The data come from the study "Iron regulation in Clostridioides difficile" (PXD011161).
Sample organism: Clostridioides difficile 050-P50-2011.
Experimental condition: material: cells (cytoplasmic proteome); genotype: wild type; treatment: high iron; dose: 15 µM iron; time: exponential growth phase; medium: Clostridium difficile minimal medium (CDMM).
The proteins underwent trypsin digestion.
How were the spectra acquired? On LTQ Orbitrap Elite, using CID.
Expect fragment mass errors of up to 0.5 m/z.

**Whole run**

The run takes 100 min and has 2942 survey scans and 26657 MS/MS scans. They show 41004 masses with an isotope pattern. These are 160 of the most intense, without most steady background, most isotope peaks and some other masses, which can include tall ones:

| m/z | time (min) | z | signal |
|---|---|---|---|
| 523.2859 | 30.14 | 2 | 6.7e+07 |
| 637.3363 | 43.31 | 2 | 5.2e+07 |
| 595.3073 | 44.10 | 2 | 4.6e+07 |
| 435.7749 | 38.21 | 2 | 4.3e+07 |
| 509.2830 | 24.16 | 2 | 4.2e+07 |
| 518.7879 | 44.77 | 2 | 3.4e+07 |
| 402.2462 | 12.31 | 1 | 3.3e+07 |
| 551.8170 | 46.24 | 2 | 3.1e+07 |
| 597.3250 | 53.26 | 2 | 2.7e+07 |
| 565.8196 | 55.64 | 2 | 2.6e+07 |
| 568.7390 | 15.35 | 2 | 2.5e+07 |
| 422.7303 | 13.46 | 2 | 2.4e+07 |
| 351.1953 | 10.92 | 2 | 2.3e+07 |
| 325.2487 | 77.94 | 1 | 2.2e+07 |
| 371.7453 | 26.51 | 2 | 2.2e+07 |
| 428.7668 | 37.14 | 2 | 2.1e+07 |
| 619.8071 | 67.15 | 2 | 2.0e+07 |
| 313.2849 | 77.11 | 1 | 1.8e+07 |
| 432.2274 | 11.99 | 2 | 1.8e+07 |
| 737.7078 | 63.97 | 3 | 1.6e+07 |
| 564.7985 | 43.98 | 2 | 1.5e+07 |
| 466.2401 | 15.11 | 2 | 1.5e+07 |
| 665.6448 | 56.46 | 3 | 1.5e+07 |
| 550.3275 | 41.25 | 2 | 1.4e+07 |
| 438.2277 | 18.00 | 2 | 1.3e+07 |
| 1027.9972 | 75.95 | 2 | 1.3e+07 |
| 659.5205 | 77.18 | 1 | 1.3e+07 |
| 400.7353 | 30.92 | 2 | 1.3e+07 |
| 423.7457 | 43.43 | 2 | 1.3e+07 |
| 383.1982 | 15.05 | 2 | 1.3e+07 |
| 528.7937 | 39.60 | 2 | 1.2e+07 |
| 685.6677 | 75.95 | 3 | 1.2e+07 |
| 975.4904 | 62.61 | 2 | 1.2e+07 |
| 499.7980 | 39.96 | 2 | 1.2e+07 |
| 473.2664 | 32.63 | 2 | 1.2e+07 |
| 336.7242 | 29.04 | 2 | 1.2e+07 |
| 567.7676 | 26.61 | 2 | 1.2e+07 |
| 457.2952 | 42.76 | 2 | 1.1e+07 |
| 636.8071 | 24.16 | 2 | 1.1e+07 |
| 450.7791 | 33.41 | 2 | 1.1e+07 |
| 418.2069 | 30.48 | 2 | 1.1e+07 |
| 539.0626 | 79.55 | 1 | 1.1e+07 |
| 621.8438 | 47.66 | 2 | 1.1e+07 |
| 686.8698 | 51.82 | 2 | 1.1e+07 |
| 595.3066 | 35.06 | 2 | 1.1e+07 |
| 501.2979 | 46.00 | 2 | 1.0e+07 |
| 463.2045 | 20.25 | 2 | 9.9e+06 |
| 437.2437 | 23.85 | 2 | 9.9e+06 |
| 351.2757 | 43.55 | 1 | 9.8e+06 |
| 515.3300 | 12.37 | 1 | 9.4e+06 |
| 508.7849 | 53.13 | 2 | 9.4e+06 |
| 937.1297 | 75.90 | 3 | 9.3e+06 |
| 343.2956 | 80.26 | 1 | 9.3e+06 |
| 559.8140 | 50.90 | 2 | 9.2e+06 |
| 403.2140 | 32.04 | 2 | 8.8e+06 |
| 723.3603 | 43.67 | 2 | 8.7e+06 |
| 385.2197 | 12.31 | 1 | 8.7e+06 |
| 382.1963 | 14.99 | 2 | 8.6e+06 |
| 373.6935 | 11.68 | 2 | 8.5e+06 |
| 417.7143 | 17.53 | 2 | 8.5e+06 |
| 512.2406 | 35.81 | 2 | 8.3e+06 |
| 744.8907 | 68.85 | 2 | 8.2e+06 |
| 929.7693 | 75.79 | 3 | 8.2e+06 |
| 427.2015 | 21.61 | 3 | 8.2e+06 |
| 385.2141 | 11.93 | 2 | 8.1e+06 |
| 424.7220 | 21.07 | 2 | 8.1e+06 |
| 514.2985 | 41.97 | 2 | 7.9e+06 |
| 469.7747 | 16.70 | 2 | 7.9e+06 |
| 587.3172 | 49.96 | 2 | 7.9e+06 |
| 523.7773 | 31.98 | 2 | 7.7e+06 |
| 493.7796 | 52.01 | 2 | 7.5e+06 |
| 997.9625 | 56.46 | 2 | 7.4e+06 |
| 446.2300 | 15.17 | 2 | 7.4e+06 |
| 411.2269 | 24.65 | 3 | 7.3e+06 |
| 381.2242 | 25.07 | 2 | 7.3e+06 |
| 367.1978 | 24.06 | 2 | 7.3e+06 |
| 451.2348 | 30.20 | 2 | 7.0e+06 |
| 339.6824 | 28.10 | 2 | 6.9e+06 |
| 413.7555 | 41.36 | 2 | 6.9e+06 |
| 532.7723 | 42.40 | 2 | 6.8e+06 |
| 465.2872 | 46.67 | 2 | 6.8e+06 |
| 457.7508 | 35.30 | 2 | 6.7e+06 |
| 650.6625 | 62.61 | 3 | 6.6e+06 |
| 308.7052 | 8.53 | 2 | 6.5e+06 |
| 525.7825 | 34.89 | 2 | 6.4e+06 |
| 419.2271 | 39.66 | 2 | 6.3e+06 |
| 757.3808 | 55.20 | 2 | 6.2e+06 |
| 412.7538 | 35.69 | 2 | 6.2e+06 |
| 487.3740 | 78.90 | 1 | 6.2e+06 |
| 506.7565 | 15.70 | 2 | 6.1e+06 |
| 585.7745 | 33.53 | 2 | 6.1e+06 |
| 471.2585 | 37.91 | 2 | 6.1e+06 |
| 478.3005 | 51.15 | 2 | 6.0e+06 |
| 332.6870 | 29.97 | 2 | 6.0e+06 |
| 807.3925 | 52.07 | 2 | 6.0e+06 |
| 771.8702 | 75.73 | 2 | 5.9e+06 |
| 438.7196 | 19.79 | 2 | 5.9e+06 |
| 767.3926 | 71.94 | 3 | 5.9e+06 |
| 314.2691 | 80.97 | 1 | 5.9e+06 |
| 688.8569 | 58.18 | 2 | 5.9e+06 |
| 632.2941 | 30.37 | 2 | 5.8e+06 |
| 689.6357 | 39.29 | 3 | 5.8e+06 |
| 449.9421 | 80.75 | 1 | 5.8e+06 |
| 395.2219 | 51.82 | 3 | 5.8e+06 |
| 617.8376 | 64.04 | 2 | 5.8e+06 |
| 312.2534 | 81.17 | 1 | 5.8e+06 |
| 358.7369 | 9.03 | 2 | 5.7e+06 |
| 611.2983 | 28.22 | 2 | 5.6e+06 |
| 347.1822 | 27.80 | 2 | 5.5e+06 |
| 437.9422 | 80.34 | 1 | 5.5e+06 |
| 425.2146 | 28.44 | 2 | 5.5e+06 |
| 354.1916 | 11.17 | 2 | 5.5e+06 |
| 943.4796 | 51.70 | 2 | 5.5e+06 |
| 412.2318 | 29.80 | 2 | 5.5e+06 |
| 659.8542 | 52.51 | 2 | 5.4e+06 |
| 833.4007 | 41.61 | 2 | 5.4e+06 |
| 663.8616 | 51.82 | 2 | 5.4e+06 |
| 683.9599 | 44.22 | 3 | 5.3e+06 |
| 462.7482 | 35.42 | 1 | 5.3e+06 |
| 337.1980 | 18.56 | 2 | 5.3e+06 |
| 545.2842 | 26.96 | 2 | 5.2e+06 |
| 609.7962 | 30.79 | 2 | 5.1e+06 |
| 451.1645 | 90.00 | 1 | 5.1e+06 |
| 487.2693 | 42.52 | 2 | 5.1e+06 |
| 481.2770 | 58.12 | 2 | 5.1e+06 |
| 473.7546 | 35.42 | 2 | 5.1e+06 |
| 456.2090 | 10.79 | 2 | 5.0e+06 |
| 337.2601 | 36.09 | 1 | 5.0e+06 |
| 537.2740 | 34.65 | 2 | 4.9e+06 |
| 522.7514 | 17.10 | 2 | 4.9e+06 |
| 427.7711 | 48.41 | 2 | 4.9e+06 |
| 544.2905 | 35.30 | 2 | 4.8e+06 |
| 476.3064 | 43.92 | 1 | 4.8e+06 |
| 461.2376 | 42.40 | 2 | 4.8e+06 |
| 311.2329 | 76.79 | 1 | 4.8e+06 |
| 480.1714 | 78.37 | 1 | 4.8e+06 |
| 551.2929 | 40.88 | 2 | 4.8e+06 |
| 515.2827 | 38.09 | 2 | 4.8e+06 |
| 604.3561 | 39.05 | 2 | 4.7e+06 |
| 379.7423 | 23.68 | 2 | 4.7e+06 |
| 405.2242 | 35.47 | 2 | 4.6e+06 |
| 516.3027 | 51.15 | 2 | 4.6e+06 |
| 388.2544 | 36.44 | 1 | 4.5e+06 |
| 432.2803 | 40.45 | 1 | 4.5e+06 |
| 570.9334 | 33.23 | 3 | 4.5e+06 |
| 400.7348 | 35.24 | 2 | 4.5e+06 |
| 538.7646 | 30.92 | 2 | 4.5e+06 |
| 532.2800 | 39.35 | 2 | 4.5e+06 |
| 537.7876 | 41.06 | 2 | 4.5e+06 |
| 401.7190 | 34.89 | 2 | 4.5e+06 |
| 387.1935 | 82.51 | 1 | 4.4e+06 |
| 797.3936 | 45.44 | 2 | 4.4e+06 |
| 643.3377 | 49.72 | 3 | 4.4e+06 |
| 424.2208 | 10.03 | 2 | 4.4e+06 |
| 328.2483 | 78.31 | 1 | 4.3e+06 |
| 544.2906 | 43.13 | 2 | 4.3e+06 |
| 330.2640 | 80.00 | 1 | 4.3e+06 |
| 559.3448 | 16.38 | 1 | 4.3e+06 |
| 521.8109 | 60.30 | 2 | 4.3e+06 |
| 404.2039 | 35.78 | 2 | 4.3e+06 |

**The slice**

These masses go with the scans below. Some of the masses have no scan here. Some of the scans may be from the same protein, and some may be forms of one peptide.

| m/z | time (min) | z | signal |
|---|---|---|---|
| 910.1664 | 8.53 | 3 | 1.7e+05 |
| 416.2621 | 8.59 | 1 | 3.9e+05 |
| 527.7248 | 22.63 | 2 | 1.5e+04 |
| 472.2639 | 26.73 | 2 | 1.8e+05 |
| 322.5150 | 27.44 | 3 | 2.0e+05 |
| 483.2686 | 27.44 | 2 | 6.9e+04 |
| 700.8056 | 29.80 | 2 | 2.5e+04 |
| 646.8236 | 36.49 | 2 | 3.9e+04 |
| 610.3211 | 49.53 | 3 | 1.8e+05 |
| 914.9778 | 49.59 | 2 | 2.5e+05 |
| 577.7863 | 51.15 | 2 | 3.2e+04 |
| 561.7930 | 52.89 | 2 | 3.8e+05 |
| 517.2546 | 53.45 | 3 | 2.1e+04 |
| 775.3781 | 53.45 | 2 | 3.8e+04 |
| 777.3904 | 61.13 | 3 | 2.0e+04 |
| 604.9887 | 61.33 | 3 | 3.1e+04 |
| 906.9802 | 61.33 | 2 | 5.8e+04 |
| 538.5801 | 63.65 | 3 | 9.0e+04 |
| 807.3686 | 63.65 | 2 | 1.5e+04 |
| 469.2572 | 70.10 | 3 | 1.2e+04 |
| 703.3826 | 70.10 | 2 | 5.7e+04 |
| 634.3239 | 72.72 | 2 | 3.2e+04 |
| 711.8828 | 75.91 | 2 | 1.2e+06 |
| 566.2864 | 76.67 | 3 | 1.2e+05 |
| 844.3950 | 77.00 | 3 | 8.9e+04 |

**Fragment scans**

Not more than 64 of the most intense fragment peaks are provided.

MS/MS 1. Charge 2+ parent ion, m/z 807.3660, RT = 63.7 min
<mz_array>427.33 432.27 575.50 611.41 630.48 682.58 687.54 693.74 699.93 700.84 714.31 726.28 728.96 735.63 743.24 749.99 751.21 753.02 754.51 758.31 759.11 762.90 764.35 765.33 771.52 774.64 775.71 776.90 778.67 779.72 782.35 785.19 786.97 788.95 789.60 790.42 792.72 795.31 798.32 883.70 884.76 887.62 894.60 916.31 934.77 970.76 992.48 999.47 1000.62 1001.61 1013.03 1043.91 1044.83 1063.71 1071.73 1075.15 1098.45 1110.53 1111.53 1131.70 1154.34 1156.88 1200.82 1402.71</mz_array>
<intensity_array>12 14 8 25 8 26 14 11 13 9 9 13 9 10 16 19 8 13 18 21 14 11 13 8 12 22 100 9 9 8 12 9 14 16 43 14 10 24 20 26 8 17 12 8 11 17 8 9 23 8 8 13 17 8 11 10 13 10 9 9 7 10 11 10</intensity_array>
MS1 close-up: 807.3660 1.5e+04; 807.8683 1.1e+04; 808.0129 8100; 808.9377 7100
Assignments:
y3: 427.33
y5: 611.41
y11 2+: 682.58
y6: 758.31
prec-H2O 2+: 798.32
y7: 887.62
y8: 1000.62
y8 isotope: 1001.61
y9: 1071.73
y10: 1200.82
Rank 1: YSYEALEM[Oxidation]ALHDR
ID confidence: probable
Not ruled out: none
Source protein: Formate acetyltransferase (plfB, Q189V5)

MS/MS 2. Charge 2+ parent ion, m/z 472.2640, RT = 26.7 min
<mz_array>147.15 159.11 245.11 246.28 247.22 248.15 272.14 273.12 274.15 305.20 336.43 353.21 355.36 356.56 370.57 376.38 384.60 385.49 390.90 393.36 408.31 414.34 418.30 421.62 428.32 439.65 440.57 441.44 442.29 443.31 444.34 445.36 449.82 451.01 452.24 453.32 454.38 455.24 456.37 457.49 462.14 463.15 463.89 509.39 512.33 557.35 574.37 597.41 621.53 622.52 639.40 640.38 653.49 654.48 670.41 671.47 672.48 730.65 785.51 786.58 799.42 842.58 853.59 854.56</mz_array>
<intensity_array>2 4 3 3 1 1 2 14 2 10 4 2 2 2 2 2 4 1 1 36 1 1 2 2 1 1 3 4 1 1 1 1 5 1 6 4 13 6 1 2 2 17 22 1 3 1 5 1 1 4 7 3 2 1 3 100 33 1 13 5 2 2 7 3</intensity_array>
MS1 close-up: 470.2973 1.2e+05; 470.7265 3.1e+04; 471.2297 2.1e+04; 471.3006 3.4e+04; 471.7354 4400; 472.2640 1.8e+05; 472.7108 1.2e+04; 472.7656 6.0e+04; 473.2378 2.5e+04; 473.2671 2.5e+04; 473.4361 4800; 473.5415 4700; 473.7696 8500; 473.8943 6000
Assignments:
y1: 147.15
b2: 159.11
a3: 245.11
b3: 273.12
y3: 305.20
y7 2+: 336.43
y8 2+: 393.36
b5-NH3: 452.24
prec-H2O 2+: 463.15
y6: 574.37
b7: 639.40
b7 isotope: 640.38
y7: 671.47
y7 isotope: 672.48
y8: 785.51
y8 isotope: 786.58
y9: 842.58
Rank 1: TGNPVGIGTK
ID confidence: secure
Not ruled out: none
Source protein: histidine kinase (kdpD_3, A0A9X8RKY7)

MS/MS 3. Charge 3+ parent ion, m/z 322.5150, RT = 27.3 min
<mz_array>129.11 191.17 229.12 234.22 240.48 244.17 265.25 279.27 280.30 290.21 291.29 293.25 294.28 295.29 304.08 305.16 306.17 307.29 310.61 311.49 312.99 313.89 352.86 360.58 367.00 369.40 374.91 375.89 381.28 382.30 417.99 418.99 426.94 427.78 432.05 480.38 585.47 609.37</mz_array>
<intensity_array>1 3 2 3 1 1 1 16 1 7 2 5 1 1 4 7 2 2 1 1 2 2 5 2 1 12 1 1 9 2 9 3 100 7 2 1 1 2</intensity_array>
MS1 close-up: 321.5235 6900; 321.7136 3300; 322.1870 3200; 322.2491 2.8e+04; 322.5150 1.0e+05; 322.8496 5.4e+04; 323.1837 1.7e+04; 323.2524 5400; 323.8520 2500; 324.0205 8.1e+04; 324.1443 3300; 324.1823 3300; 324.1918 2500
Assignments:
y3 2+: 191.17
y2: 234.22
y7-H2O 3+ or y7-NH3 3+: 279.27
b5 2+: 293.25
y5 2+: 305.16
y6 2+: 369.40
y3: 381.28
y3 isotope: 382.30
y7-H2O 2+: 417.99
y7 2+: 426.94
Rank 1: IDKEVFSK
ID confidence: secure
Not ruled out: none
Source protein: L-cystine uptake protein TcyP (BN1095_620125, A0A069B0L2)

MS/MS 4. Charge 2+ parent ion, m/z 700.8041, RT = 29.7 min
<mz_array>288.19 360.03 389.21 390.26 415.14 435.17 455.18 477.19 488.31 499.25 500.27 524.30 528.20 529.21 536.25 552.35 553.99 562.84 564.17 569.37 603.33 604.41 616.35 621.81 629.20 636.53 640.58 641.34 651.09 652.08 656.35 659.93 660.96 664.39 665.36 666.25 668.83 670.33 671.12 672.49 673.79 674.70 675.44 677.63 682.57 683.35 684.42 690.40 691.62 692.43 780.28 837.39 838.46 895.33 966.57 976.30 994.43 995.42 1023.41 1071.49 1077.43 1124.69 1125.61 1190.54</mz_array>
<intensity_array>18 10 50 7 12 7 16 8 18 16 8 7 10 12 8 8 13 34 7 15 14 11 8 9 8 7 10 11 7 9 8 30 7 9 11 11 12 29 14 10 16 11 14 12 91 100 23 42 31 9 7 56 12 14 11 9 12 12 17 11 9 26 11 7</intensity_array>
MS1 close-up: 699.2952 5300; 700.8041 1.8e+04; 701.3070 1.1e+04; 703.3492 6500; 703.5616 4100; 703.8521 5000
Assignments:
y2: 288.19
b3-H2O: 360.03
y3: 389.21
y3 isotope: 390.26
b4: 435.17
y4: 488.31
a5: 536.25
y10 2+: 562.84
b5: 564.17
y5: 603.33
y11 2+: 636.53
y6: 690.40
b7-H2O: 780.28
y7: 837.39
y7 isotope: 838.46
b8-H2O: 895.33
y8: 966.57
b9-H2O: 994.43
y9: 1023.41
Rank 1: EM[Oxidation]TGEM[Oxidation]SDVTLR
ID confidence: secure
Not ruled out: none
Source protein: RNA-binding protein (yhgF, A0AB74R3T8)

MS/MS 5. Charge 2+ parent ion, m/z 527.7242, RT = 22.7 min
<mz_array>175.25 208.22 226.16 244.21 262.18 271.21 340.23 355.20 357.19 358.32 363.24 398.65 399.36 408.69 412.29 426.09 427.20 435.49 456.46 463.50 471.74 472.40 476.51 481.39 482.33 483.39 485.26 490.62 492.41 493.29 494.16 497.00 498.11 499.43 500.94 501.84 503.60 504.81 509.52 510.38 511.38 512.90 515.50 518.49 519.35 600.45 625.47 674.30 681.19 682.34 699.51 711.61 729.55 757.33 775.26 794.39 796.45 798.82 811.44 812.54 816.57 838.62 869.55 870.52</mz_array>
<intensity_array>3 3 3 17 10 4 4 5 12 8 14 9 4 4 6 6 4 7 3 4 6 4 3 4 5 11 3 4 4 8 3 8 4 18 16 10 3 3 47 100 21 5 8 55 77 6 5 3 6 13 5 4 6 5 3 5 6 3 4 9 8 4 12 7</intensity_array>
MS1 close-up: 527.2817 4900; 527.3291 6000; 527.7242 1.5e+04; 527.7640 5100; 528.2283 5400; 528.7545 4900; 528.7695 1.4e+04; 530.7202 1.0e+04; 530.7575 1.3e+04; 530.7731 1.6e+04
Assignments:
y1: 175.25
y2-H2O: 244.21
y2: 262.18
b3-H2O: 355.20
y3: 363.24
y7 2+: 398.65
b4-H2O: 412.29
y4-NH3: 493.29
y4-NH3 isotope: 494.16
y4: 510.38
y4 isotope: 511.38
prec-H2O 2+: 518.49
b6-H2O: 674.30
y6: 682.34
b7-H2O: 775.26
y7: 796.45
Rank 1: EENGDFTSR
ID confidence: secure
Not ruled out: none
Source protein: RNA-binding protein (yhgF, A0AB74R3T8)

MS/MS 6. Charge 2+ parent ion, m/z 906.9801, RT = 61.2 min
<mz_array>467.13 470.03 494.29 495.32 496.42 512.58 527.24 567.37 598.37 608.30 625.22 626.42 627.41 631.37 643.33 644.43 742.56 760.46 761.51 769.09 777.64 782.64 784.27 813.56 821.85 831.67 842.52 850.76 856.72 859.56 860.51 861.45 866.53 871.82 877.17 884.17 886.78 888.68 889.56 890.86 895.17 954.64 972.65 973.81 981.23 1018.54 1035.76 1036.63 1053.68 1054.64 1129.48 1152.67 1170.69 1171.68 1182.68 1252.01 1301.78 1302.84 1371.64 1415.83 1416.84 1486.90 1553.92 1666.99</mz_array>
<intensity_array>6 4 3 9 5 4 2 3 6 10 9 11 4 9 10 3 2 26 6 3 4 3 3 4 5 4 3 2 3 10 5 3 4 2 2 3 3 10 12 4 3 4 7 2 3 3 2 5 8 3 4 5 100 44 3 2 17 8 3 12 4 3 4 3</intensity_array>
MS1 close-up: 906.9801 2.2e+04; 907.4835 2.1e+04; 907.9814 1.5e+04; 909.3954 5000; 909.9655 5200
Assignments:
b6-H2O: 494.29
b6-NH3: 495.32
b7-NH3: 626.42
b7-NH3 isotope: 627.41
y5: 631.37
b7: 643.33
b7 isotope: 644.43
y6-H2O: 742.56
y6: 760.46
y6 isotope: 761.51
y7-NH3: 842.52
y7: 859.56
y7 isotope: 860.51
y8: 972.65
y8 isotope: 973.81
b11-H2O: 1035.76
b11-NH3: 1036.63
b11: 1053.68
b11 isotope: 1054.64
y10-H2O: 1152.67
y10: 1170.69
y10 isotope: 1171.68
b12: 1182.68
y11: 1301.78
y11 isotope: 1302.84
y12: 1415.83
y12 isotope: 1416.84
y13: 1486.90
b15: 1553.92
b16: 1666.99
Rank 1: LGVGANMPTLVENQELK
ID confidence: secure
Not ruled out: none
Source protein: L-cystine uptake protein TcyP (BN1095_620125, A0A069B0L2)

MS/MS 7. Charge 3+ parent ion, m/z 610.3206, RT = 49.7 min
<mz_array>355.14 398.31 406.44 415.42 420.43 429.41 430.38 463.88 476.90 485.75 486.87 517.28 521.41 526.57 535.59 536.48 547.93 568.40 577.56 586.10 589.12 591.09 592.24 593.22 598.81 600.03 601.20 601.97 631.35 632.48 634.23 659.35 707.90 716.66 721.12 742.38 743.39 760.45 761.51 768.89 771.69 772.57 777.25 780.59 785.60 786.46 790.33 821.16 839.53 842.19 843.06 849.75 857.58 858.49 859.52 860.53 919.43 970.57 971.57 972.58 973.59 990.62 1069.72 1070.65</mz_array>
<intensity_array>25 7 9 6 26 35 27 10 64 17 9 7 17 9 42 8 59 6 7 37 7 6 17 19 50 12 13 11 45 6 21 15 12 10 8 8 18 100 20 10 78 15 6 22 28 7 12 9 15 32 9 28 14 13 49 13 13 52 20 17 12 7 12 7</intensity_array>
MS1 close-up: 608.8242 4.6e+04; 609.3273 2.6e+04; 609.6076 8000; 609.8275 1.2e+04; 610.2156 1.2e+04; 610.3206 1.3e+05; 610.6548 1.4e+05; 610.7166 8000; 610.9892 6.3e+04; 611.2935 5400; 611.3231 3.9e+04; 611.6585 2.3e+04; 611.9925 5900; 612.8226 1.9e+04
Against scan 6, the neutral mass is about 15.99 Da heavier. Recurring here: that scan's y5, y6 and y7. Moved by the same mass: scan 6's b11 to 1069.72.
Assignments:
b5: 398.31
b9-H2O 2+: 420.43
b9 2+: 429.41
b10-H2O 2+: 476.90
b10 2+: 485.75
y4: 517.28
b11-H2O 2+: 526.57
b11 2+: 535.59
y10 2+: 586.10
b12-H2O 2+: 591.09
y5: 631.35
y5 isotope: 632.48
b7 or y11 2+: 659.35
y12 2+: 716.66
b14 2+: 721.12
y6-H2O: 742.38
y6: 760.45
y6 isotope: 761.51
y14 2+: 780.59
b15 2+: 785.60
y15-H2O 2+: 821.16
b16 2+: 842.19
b9: 857.58
y7: 859.52
y7 isotope: 860.53
b10: 970.57
b10 isotope: 971.57
b11: 1069.72
b11 isotope: 1070.65
Rank 1: LGVGANM[Oxidation]PTLVENQELK
ID confidence: secure
Not ruled out: none
Source protein: L-cystine uptake protein TcyP (BN1095_620125, A0A069B0L2)

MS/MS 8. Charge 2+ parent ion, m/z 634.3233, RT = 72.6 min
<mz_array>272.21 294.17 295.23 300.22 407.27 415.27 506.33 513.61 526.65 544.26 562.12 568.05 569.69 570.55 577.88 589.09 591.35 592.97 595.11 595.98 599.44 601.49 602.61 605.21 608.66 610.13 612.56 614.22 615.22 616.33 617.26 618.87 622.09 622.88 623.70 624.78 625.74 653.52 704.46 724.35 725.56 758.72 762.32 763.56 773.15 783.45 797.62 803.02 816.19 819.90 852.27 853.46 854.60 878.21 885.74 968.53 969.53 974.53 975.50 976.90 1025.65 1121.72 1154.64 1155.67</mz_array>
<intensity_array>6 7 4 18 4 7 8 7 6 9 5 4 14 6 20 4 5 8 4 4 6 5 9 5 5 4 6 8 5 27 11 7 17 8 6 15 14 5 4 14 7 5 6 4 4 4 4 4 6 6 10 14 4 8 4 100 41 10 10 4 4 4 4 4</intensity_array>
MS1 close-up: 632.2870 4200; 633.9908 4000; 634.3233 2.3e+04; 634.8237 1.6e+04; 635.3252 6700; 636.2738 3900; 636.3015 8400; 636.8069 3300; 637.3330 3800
Assignments:
a2: 272.21
y2: 294.17
b2: 300.22
y3: 407.27
b3: 415.27
y4: 506.33
b4: 544.26
y9 2+: 577.88
y5: 653.52
y6: 724.35
b6: 762.32
y7: 853.46
y7 isotope: 854.60
y8: 968.53
y8 isotope: 969.53
b8: 974.53
y9: 1154.64
Rank 1: LWDEAM[Oxidation]VLFK
ID confidence: secure
Not ruled out: none
Source protein: Formate acetyltransferase (plfB, Q189V5)

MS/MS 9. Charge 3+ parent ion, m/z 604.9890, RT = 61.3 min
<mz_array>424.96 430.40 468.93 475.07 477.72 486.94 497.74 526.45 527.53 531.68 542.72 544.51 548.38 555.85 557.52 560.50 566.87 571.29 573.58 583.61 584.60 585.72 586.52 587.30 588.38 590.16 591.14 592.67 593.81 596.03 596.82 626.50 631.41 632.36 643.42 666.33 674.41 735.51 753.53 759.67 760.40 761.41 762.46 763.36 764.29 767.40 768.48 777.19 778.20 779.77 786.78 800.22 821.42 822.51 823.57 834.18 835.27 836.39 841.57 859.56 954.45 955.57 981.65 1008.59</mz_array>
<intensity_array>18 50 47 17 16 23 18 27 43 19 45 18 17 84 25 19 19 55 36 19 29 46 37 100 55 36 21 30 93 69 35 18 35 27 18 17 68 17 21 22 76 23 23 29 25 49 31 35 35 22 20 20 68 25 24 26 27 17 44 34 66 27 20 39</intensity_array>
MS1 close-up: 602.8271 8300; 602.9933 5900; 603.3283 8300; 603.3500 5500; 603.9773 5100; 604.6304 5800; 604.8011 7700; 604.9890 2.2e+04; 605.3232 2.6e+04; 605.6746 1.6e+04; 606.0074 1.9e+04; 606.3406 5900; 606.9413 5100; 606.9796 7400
Same neutral mass as scan 6, at another charge and at about the same time. Recurring here: scan 6's b7, y5, y6 and y7.
Assignments:
b10 2+ or y8-H2O 2+: 477.72
y8 2+: 486.94
b11 2+: 527.53
y10 2+: 585.72
y5: 631.41
b7: 643.42
y6: 760.40
y6 isotope: 761.41
b16 2+: 834.18
y7: 859.56
b10: 954.45
b10 isotope: 955.57
Rank 1: LGVGANMPTLVENQELK
ID confidence: probable
Not ruled out: none
Source protein: L-cystine uptake protein TcyP (BN1095_620125, A0A069B0L2)

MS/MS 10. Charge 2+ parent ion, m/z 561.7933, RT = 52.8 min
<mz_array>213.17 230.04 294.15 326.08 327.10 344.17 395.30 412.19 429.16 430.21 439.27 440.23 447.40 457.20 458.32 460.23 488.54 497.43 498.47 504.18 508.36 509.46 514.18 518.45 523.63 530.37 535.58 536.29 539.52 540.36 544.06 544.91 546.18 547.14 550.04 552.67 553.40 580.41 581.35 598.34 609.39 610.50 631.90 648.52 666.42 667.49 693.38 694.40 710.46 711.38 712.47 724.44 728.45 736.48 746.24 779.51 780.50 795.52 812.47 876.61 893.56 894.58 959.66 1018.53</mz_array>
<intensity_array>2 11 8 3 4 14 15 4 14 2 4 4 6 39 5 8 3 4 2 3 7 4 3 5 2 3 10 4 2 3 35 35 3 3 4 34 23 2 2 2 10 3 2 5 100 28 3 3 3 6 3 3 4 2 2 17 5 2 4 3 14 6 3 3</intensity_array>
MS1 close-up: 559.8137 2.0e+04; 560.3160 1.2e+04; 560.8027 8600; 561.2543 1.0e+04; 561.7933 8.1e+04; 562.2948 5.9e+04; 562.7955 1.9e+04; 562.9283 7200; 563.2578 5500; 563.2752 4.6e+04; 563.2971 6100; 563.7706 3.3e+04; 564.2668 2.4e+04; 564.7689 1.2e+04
Assignments:
b2-NH3: 213.17
b2: 230.04
y2: 294.15
b3-H2O: 326.08
b3-NH3: 327.10
b3: 344.17
y3: 395.30
a4: 429.16
b4-H2O: 439.27
b4: 457.20
b4 isotope: 458.32
y4: 508.36
b5: 514.18
prec-H2O 2+: 552.67
b6-NH3: 598.34
y5: 609.39
y5 isotope: 610.50
y6: 666.42
y6 isotope: 667.49
b7-H2O: 710.46
b7-NH3: 711.38
b7-NH3 isotope: 712.47
b7: 728.45
y7: 779.51
y7 isotope: 780.50
b8-NH3: 812.47
y8-NH3: 876.61
y8: 893.56
y8 isotope: 894.58
Rank 1: DNNLGTLTFK
ID confidence: secure
Not ruled out: none
Source protein: L-cystine uptake protein TcyP (BN1095_620125, A0A069B0L2)

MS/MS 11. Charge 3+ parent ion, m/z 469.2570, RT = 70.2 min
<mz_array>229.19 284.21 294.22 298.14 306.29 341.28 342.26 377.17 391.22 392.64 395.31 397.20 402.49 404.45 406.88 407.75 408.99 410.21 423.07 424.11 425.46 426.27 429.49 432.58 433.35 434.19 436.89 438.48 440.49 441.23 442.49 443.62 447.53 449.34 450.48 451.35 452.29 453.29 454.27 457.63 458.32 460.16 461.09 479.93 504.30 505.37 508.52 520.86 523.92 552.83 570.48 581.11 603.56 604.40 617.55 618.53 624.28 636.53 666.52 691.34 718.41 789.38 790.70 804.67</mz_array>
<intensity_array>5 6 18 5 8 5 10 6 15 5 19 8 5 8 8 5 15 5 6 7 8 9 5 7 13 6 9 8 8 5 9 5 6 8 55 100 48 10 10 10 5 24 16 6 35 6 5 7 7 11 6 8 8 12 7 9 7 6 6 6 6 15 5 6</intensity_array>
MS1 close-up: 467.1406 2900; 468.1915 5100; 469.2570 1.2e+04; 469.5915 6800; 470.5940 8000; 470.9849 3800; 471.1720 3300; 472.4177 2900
Assignments:
b3: 284.21
y3: 391.22
b8 2+: 395.31
y4 or b5: 504.30
y10-H2O 2+: 552.83
y11 2+: 618.53
b7: 718.41
b8: 789.38
Rank 1: VALYGVDALIEDK
ID confidence: secure
Not ruled out: none
Source protein: Formate acetyltransferase (plfB, Q189V5)

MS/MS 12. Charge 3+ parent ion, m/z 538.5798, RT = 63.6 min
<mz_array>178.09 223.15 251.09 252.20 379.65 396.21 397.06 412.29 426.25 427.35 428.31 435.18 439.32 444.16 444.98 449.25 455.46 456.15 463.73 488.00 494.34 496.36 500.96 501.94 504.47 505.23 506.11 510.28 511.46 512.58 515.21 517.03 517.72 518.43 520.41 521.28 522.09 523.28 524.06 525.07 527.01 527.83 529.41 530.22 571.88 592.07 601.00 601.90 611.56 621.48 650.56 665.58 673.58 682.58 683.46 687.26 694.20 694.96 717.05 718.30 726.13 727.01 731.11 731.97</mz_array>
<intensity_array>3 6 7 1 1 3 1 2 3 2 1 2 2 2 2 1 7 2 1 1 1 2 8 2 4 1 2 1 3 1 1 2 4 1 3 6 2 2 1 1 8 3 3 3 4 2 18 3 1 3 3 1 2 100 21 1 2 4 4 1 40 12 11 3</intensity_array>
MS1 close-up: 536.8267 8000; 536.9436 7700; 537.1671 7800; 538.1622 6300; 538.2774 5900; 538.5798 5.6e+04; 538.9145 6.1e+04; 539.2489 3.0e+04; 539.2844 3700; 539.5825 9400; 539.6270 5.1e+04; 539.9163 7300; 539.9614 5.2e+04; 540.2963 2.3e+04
Assignments:
a2: 223.15
b2: 251.09
b3-H2O: 396.21
b3-H2O isotope: 397.06
y8 2+: 500.96
y4-NH3: 523.28
y10 2+: 601.00
y11 2+: 682.58
y12 2+: 726.13
Rank 1: YSYEALEM[Oxidation]ALHDR
ID confidence: secure
Not ruled out: none
Source protein: Formate acetyltransferase (plfB, Q189V5)

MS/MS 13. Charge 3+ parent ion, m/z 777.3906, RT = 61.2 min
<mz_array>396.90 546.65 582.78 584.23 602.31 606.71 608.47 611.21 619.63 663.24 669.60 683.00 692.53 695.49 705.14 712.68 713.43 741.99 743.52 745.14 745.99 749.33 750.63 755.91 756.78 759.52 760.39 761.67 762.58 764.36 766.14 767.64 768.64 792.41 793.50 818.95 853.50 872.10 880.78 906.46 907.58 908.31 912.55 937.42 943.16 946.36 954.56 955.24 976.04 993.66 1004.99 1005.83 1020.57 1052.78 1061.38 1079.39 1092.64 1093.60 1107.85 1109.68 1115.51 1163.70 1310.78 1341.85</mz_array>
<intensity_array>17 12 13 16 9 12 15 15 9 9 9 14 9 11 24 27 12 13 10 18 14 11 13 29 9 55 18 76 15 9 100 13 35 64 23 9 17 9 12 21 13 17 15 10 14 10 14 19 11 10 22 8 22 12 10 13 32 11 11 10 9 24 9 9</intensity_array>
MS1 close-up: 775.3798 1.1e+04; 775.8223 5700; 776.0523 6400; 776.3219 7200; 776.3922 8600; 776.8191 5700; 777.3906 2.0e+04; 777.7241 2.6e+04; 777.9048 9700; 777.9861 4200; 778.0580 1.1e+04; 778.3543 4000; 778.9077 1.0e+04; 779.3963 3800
Assignments:
y8 2+: 396.90
y6: 608.47
y13 2+: 669.60
y7: 695.49
y8: 792.41
y8 isotope: 793.50
y9: 906.46
y9 isotope: 907.58
b20 2+: 954.56
b10: 993.66
b21 2+: 1004.99
y10: 1020.57
b11: 1092.64
b11 isotope: 1093.60
b12: 1163.70
b13: 1310.78
Rank 1: SIVEAHGGEIVAFNNPSGGATFR
ID confidence: secure
Not ruled out: none
Source protein: histidine kinase (kdpD_3, A0A9X8RKY7)

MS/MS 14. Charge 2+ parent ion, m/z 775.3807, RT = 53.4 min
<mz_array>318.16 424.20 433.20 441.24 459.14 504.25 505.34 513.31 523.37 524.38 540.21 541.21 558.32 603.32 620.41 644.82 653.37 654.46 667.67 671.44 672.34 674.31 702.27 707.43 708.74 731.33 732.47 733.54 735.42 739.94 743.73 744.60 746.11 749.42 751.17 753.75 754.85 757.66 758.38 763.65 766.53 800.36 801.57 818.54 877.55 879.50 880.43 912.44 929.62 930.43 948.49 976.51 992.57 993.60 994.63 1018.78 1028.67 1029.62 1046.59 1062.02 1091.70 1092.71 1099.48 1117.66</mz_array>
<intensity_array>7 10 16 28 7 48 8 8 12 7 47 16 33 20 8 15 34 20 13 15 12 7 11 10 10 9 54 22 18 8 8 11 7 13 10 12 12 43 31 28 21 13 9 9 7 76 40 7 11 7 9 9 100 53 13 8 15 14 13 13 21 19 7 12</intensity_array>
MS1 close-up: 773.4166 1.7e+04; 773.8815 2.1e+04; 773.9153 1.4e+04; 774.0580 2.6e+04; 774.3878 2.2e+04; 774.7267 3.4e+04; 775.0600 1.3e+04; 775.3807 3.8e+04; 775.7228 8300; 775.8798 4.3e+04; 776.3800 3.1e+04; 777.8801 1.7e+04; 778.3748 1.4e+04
Assignments:
y3: 318.16
y4: 433.20
b4-H2O: 441.24
b4: 459.14
y5: 504.25
y5 isotope: 505.34
b5-H2O: 540.21
b5: 558.32
y6: 603.32
b6-H2O: 653.37
y12 2+: 667.67
b6: 671.44
y7: 732.47
y7 isotope: 733.54
prec-H2O 2+: 766.53
b7-H2O: 800.36
b7: 818.54
y8: 879.50
y8 isotope: 880.43
b8-H2O: 929.62
y9: 992.57
y9 isotope: 993.60
b9-H2O: 1028.67
b9: 1046.59
y10: 1091.70
b10-H2O: 1099.48
b10: 1117.66
Rank 1: ESNQVLFEVADNGK
ID confidence: secure
Not ruled out: none
Source protein: histidine kinase (kdpD_3, A0A9X8RKY7)

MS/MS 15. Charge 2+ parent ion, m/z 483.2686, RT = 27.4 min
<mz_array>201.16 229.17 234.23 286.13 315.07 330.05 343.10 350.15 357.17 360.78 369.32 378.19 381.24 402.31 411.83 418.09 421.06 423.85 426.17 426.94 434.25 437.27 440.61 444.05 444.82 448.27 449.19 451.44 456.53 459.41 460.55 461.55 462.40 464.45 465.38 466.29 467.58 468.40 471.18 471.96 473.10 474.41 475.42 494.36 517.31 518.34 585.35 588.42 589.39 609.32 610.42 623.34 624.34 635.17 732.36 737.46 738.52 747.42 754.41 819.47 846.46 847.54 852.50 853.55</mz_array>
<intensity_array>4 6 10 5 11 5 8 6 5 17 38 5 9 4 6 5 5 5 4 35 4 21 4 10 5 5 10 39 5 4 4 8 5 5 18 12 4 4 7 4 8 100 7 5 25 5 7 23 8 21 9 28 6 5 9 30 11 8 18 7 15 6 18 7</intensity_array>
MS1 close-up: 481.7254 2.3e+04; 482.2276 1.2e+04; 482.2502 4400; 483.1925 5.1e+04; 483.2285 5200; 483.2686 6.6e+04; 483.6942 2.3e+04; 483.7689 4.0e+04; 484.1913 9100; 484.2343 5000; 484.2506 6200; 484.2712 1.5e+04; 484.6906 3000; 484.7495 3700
The same neutral mass as scan 3, at another charge and at about the same time. Shared peaks include scan 3's y2, y3, y6 2+ and y7 2+.
Assignments:
a2: 201.16
b2: 229.17
y2: 234.23
b3: 357.17
y6 2+: 369.32
y3: 381.24
y7 2+: 426.94
prec-H2O 2+: 474.41
b5: 585.35
y5: 609.32
y5 isotope: 610.42
b6: 732.36
y6: 737.46
y6 isotope: 738.52
b7: 819.47
y7: 852.50
y7 isotope: 853.55
Rank 1: IDKEVFSK
ID confidence: secure
Not ruled out: none
Source protein: L-cystine uptake protein TcyP (BN1095_620125, A0A069B0L2)

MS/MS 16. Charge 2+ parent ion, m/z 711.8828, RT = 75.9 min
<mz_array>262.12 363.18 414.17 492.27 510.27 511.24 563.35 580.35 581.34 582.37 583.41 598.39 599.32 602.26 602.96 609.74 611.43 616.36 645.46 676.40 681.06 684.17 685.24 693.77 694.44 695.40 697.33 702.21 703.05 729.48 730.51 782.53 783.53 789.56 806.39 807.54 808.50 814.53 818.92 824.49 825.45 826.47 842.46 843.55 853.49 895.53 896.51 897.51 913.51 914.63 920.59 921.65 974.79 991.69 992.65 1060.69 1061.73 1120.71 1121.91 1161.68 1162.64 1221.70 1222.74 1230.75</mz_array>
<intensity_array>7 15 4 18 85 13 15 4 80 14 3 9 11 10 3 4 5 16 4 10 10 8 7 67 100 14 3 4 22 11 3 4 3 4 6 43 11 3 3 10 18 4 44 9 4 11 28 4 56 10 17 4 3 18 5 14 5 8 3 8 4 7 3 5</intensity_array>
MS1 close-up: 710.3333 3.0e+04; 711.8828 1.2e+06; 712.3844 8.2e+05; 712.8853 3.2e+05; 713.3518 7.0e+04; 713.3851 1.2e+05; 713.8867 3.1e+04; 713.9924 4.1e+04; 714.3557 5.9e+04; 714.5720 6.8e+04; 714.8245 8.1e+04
Assignments:
y2: 262.12
y3: 363.18
b4-H2O: 414.17
y4-H2O: 492.27
y4: 510.27
y4 isotope: 511.24
y5-H2O: 563.35
y5: 581.34
y5 isotope: 582.37
b6-H2O: 598.39
b6-NH3: 599.32
y11 2+: 611.43
b6: 616.36
y6-H2O: 676.40
y6: 694.44
y6 isotope: 695.40
prec-H2O 2+: 703.05
b7: 729.48
b7 isotope: 730.51
y7-H2O: 789.56
y7: 807.54
y7 isotope: 808.50
a8: 814.53
b8-H2O: 824.49
b8-NH3: 825.45
b8-NH3 isotope: 826.47
b8: 842.46
b8 isotope: 843.55
b9-H2O: 895.53
b9-NH3: 896.51
b9-NH3 isotope: 897.51
b9: 913.51
b9 isotope: 914.63
y8: 920.59
y8 isotope: 921.65
y9: 991.69
y9 isotope: 992.65
b10: 1060.69
b10 isotope: 1061.73
y10: 1120.71
b11: 1161.68
b11 isotope: 1162.64
y11: 1221.70
y11 isotope: 1222.74
b12-H2O: 1230.75
Rank 1: NSTEALLLAFTSR
ID confidence: secure
Not ruled out: none
Source protein: L-cystine uptake protein TcyP (BN1095_620125, A0A069B0L2)

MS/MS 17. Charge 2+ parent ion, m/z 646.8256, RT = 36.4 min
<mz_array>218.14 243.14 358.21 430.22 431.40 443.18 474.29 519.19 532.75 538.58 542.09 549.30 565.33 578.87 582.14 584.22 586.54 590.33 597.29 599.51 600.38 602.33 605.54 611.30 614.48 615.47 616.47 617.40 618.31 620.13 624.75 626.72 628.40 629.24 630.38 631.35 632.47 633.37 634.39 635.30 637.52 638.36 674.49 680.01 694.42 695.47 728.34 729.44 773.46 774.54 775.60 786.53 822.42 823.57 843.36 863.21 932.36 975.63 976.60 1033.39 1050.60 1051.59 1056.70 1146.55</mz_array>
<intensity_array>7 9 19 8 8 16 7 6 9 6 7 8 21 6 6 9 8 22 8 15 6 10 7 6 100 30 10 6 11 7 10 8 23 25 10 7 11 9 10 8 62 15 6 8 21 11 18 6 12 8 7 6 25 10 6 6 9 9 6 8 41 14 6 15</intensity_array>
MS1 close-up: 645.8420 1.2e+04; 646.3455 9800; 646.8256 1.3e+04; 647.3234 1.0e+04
Assignments:
b2: 243.14
b3: 358.21
y5: 565.33
y10 2+: 590.33
prec-H2O 2+: 637.52
y6: 694.42
y6 isotope: 695.47
b6: 728.34
b6 isotope: 729.44
y7: 822.42
y7 isotope: 823.57
b8: 932.36
b9: 1033.39
y9: 1050.60
y9 isotope: 1051.59
b10: 1146.55
Rank 1: IEDIQEGM[Oxidation]TLK
ID confidence: secure
Not ruled out: none
Source protein: RNA-binding protein (yhgF, A0AB74R3T8)

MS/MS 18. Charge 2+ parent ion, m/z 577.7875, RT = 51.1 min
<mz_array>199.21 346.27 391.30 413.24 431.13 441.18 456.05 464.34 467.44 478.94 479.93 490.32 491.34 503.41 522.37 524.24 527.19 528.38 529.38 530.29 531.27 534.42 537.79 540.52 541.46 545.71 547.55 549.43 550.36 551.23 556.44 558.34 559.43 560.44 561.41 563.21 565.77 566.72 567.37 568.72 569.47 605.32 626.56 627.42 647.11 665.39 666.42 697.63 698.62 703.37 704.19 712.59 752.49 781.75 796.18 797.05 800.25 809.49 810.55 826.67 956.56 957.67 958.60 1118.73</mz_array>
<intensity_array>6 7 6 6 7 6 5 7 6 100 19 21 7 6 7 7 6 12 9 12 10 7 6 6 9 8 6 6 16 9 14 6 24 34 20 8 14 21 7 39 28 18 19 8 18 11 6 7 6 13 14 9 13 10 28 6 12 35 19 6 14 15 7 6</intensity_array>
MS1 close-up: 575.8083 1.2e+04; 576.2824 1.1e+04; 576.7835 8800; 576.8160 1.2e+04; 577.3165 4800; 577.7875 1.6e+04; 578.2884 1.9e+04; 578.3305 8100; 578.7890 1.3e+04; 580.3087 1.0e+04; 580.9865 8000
Assignments:
b2: 199.21
b3: 346.27
y8 2+: 478.94
y4: 490.32
y4 isotope: 491.34
a5: 522.37
y9 2+: 528.38
b5: 550.36
prec-H2O 2+: 568.72
y5: 605.32
b6: 665.39
b6 isotope: 666.42
y6: 752.49
y7: 809.49
y7 isotope: 810.55
y8: 956.56
Rank 1: VVM[Oxidation]GFDPAFR
ID confidence: secure
Not ruled out: none
Source protein: RNA-binding protein (yhgF, A0AB74R3T8)

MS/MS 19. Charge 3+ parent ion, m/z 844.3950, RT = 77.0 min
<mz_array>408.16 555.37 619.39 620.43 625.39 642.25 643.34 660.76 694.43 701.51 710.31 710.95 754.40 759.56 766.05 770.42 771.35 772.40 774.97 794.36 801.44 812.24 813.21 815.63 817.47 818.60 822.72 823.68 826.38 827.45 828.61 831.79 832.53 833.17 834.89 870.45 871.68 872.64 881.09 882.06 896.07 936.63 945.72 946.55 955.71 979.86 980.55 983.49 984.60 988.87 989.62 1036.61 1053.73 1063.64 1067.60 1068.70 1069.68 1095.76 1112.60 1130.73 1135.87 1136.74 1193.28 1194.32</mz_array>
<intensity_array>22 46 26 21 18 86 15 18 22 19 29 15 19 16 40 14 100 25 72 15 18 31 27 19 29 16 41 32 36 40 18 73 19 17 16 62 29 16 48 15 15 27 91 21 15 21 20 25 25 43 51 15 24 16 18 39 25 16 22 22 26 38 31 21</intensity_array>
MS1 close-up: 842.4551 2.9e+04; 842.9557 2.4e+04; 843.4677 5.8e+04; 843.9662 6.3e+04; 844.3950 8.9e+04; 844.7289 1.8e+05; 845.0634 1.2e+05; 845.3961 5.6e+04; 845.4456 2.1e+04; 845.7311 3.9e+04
Assignments:
y3: 408.16
y4: 555.37
b11 2+ or y5-NH3: 625.39
y5: 642.25
y5 isotope: 643.34
b12 2+: 660.76
b13-H2O 2+: 701.51
b13 2+: 710.31
b14-H2O 2+: 766.05
y6: 771.35
y6 isotope: 772.40
b14 2+: 774.97
b15 2+: 831.79
y7: 870.45
b16 2+: 881.09
b17-H2O 2+: 936.63
b17 2+: 945.72
y8: 983.49
b18 2+: 988.87
b19-H2O 2+: 1053.73
y9: 1112.60
b21 2+: 1193.28
Rank 1: YGNNDDRVDSIAVELVESFM[Oxidation]NK
ID confidence: secure
Not ruled out: none
Source protein: Formate acetyltransferase (plfB, Q189V5)

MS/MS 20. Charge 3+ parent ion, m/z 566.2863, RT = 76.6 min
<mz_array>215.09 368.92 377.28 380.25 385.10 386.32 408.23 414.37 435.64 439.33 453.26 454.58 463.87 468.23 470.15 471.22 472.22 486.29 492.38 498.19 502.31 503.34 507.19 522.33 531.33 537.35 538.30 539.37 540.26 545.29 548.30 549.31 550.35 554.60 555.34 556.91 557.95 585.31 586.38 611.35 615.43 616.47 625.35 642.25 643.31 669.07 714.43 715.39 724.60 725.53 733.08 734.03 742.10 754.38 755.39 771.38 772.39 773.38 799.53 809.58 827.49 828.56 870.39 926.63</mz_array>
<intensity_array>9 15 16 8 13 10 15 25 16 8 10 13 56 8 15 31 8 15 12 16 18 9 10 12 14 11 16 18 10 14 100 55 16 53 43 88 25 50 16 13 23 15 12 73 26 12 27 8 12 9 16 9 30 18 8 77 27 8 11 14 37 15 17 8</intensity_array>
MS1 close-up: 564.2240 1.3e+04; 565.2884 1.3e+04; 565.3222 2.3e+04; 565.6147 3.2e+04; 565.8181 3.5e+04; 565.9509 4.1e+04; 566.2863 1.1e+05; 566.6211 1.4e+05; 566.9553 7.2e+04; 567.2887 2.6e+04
Compared with scan 19, this peptide measures about 834.33 Da lighter. The peaks in common include that scan's y3, y4, y5, y6 and y7. Shifted by that mass, divided by the ion's charge: scan 19's b15 2+ to 414.37 (b8 2+ here), b16 2+ to 463.87 (b9 2+ here).
Assignments:
b2: 215.09
y3: 408.23
b8 2+: 414.37
y7 2+: 435.64
b9 2+: 463.87
b5-H2O: 468.23
b5: 486.29
y8 2+: 492.38
y4-NH3: 538.30
y4: 555.34
y9 2+: 556.91
b6: 585.31
b6 isotope: 586.38
y5: 642.25
y5 isotope: 643.31
b7: 714.43
b7 isotope: 715.39
y13 2+: 742.10
y6-NH3: 754.38
y6-NH3 isotope: 755.39
y6: 771.38
y6 isotope: 772.39
y14 2+: 799.53
b8: 827.49
b8 isotope: 828.56
y7: 870.39
b9: 926.63
Rank 1: VDSIAVELVESFM[Oxidation]NK
ID confidence: secure
Not ruled out: none
Source protein: Formate acetyltransferase (plfB, Q189V5)

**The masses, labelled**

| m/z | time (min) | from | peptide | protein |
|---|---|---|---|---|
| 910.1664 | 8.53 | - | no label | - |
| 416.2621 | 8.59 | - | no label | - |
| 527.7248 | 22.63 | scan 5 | EENGDFTSR | yhgF |
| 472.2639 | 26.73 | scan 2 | TGNPVGIGTK | histidine kinase (A0A9X8RKY7) |
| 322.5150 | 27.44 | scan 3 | IDKEVFSK | L-cystine uptake protein TcyP (A0A069B0L2) |
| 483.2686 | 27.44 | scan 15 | IDKEVFSK | L-cystine uptake protein TcyP (A0A069B0L2) |
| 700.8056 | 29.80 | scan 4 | EM[Oxidation]TGEM[Oxidation]SDVTLR | yhgF |
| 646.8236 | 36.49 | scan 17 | IEDIQEGM[Oxidation]TLK | yhgF |
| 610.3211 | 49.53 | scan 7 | LGVGANM[Oxidation]PTLVENQELK | L-cystine uptake protein TcyP (A0A069B0L2) |
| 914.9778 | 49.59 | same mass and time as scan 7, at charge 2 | LGVGANM[Oxidation]PTLVENQELK | L-cystine uptake protein TcyP (A0A069B0L2) |
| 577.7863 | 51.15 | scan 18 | VVM[Oxidation]GFDPAFR | yhgF |
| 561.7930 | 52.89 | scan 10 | DNNLGTLTFK | L-cystine uptake protein TcyP (A0A069B0L2) |
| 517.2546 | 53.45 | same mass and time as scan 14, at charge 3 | ESNQVLFEVADNGK | histidine kinase (A0A9X8RKY7) |
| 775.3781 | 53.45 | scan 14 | ESNQVLFEVADNGK | histidine kinase (A0A9X8RKY7) |
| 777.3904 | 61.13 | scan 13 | SIVEAHGGEIVAFNNPSGGATFR | histidine kinase (A0A9X8RKY7) |
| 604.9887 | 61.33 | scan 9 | LGVGANMPTLVENQELK | L-cystine uptake protein TcyP (A0A069B0L2) |
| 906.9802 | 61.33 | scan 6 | LGVGANMPTLVENQELK | L-cystine uptake protein TcyP (A0A069B0L2) |
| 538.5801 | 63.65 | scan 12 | YSYEALEM[Oxidation]ALHDR | plfB |
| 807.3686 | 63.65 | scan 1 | YSYEALEM[Oxidation]ALHDR | plfB |
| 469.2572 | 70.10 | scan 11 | VALYGVDALIEDK | plfB |
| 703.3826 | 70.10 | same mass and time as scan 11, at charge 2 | VALYGVDALIEDK | plfB |
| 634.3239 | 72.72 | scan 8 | LWDEAM[Oxidation]VLFK | plfB |
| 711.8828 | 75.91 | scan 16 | NSTEALLLAFTSR | L-cystine uptake protein TcyP (A0A069B0L2) |
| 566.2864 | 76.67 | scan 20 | VDSIAVELVESFM[Oxidation]NK | plfB |
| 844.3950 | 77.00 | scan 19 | YGNNDDRVDSIAVELVESFM[Oxidation]NK | plfB |

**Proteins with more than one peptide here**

- Scans 1, 8, 11, 12, 19 and 20: 5 peptides of Formate acetyltransferase (plfB, Q189V5). These scans cover residues 46-55, 177-189, 492-504 and 554-575 of its 743 residues.
- Scans 2, 13 and 14: 3 peptides of histidine kinase (kdpD_3, A0A9X8RKY7). These scans cover residues 221-230, 448-461 and 498-520 of its 535 residues.
- Scans 3, 6, 7, 9, 10, 15 and 16: 4 peptides of L-cystine uptake protein TcyP (BN1095_620125, A0A069B0L2). These scans cover residues 114-123, 148-164, 298-310 and 451-458 of its 470 residues.
- Scans 4, 5, 17 and 18: 4 peptides of RNA-binding protein (yhgF, A0AB74R3T8). These scans cover residues 40-51, 313-322, 511-519 and 637-647 of its 713 residues.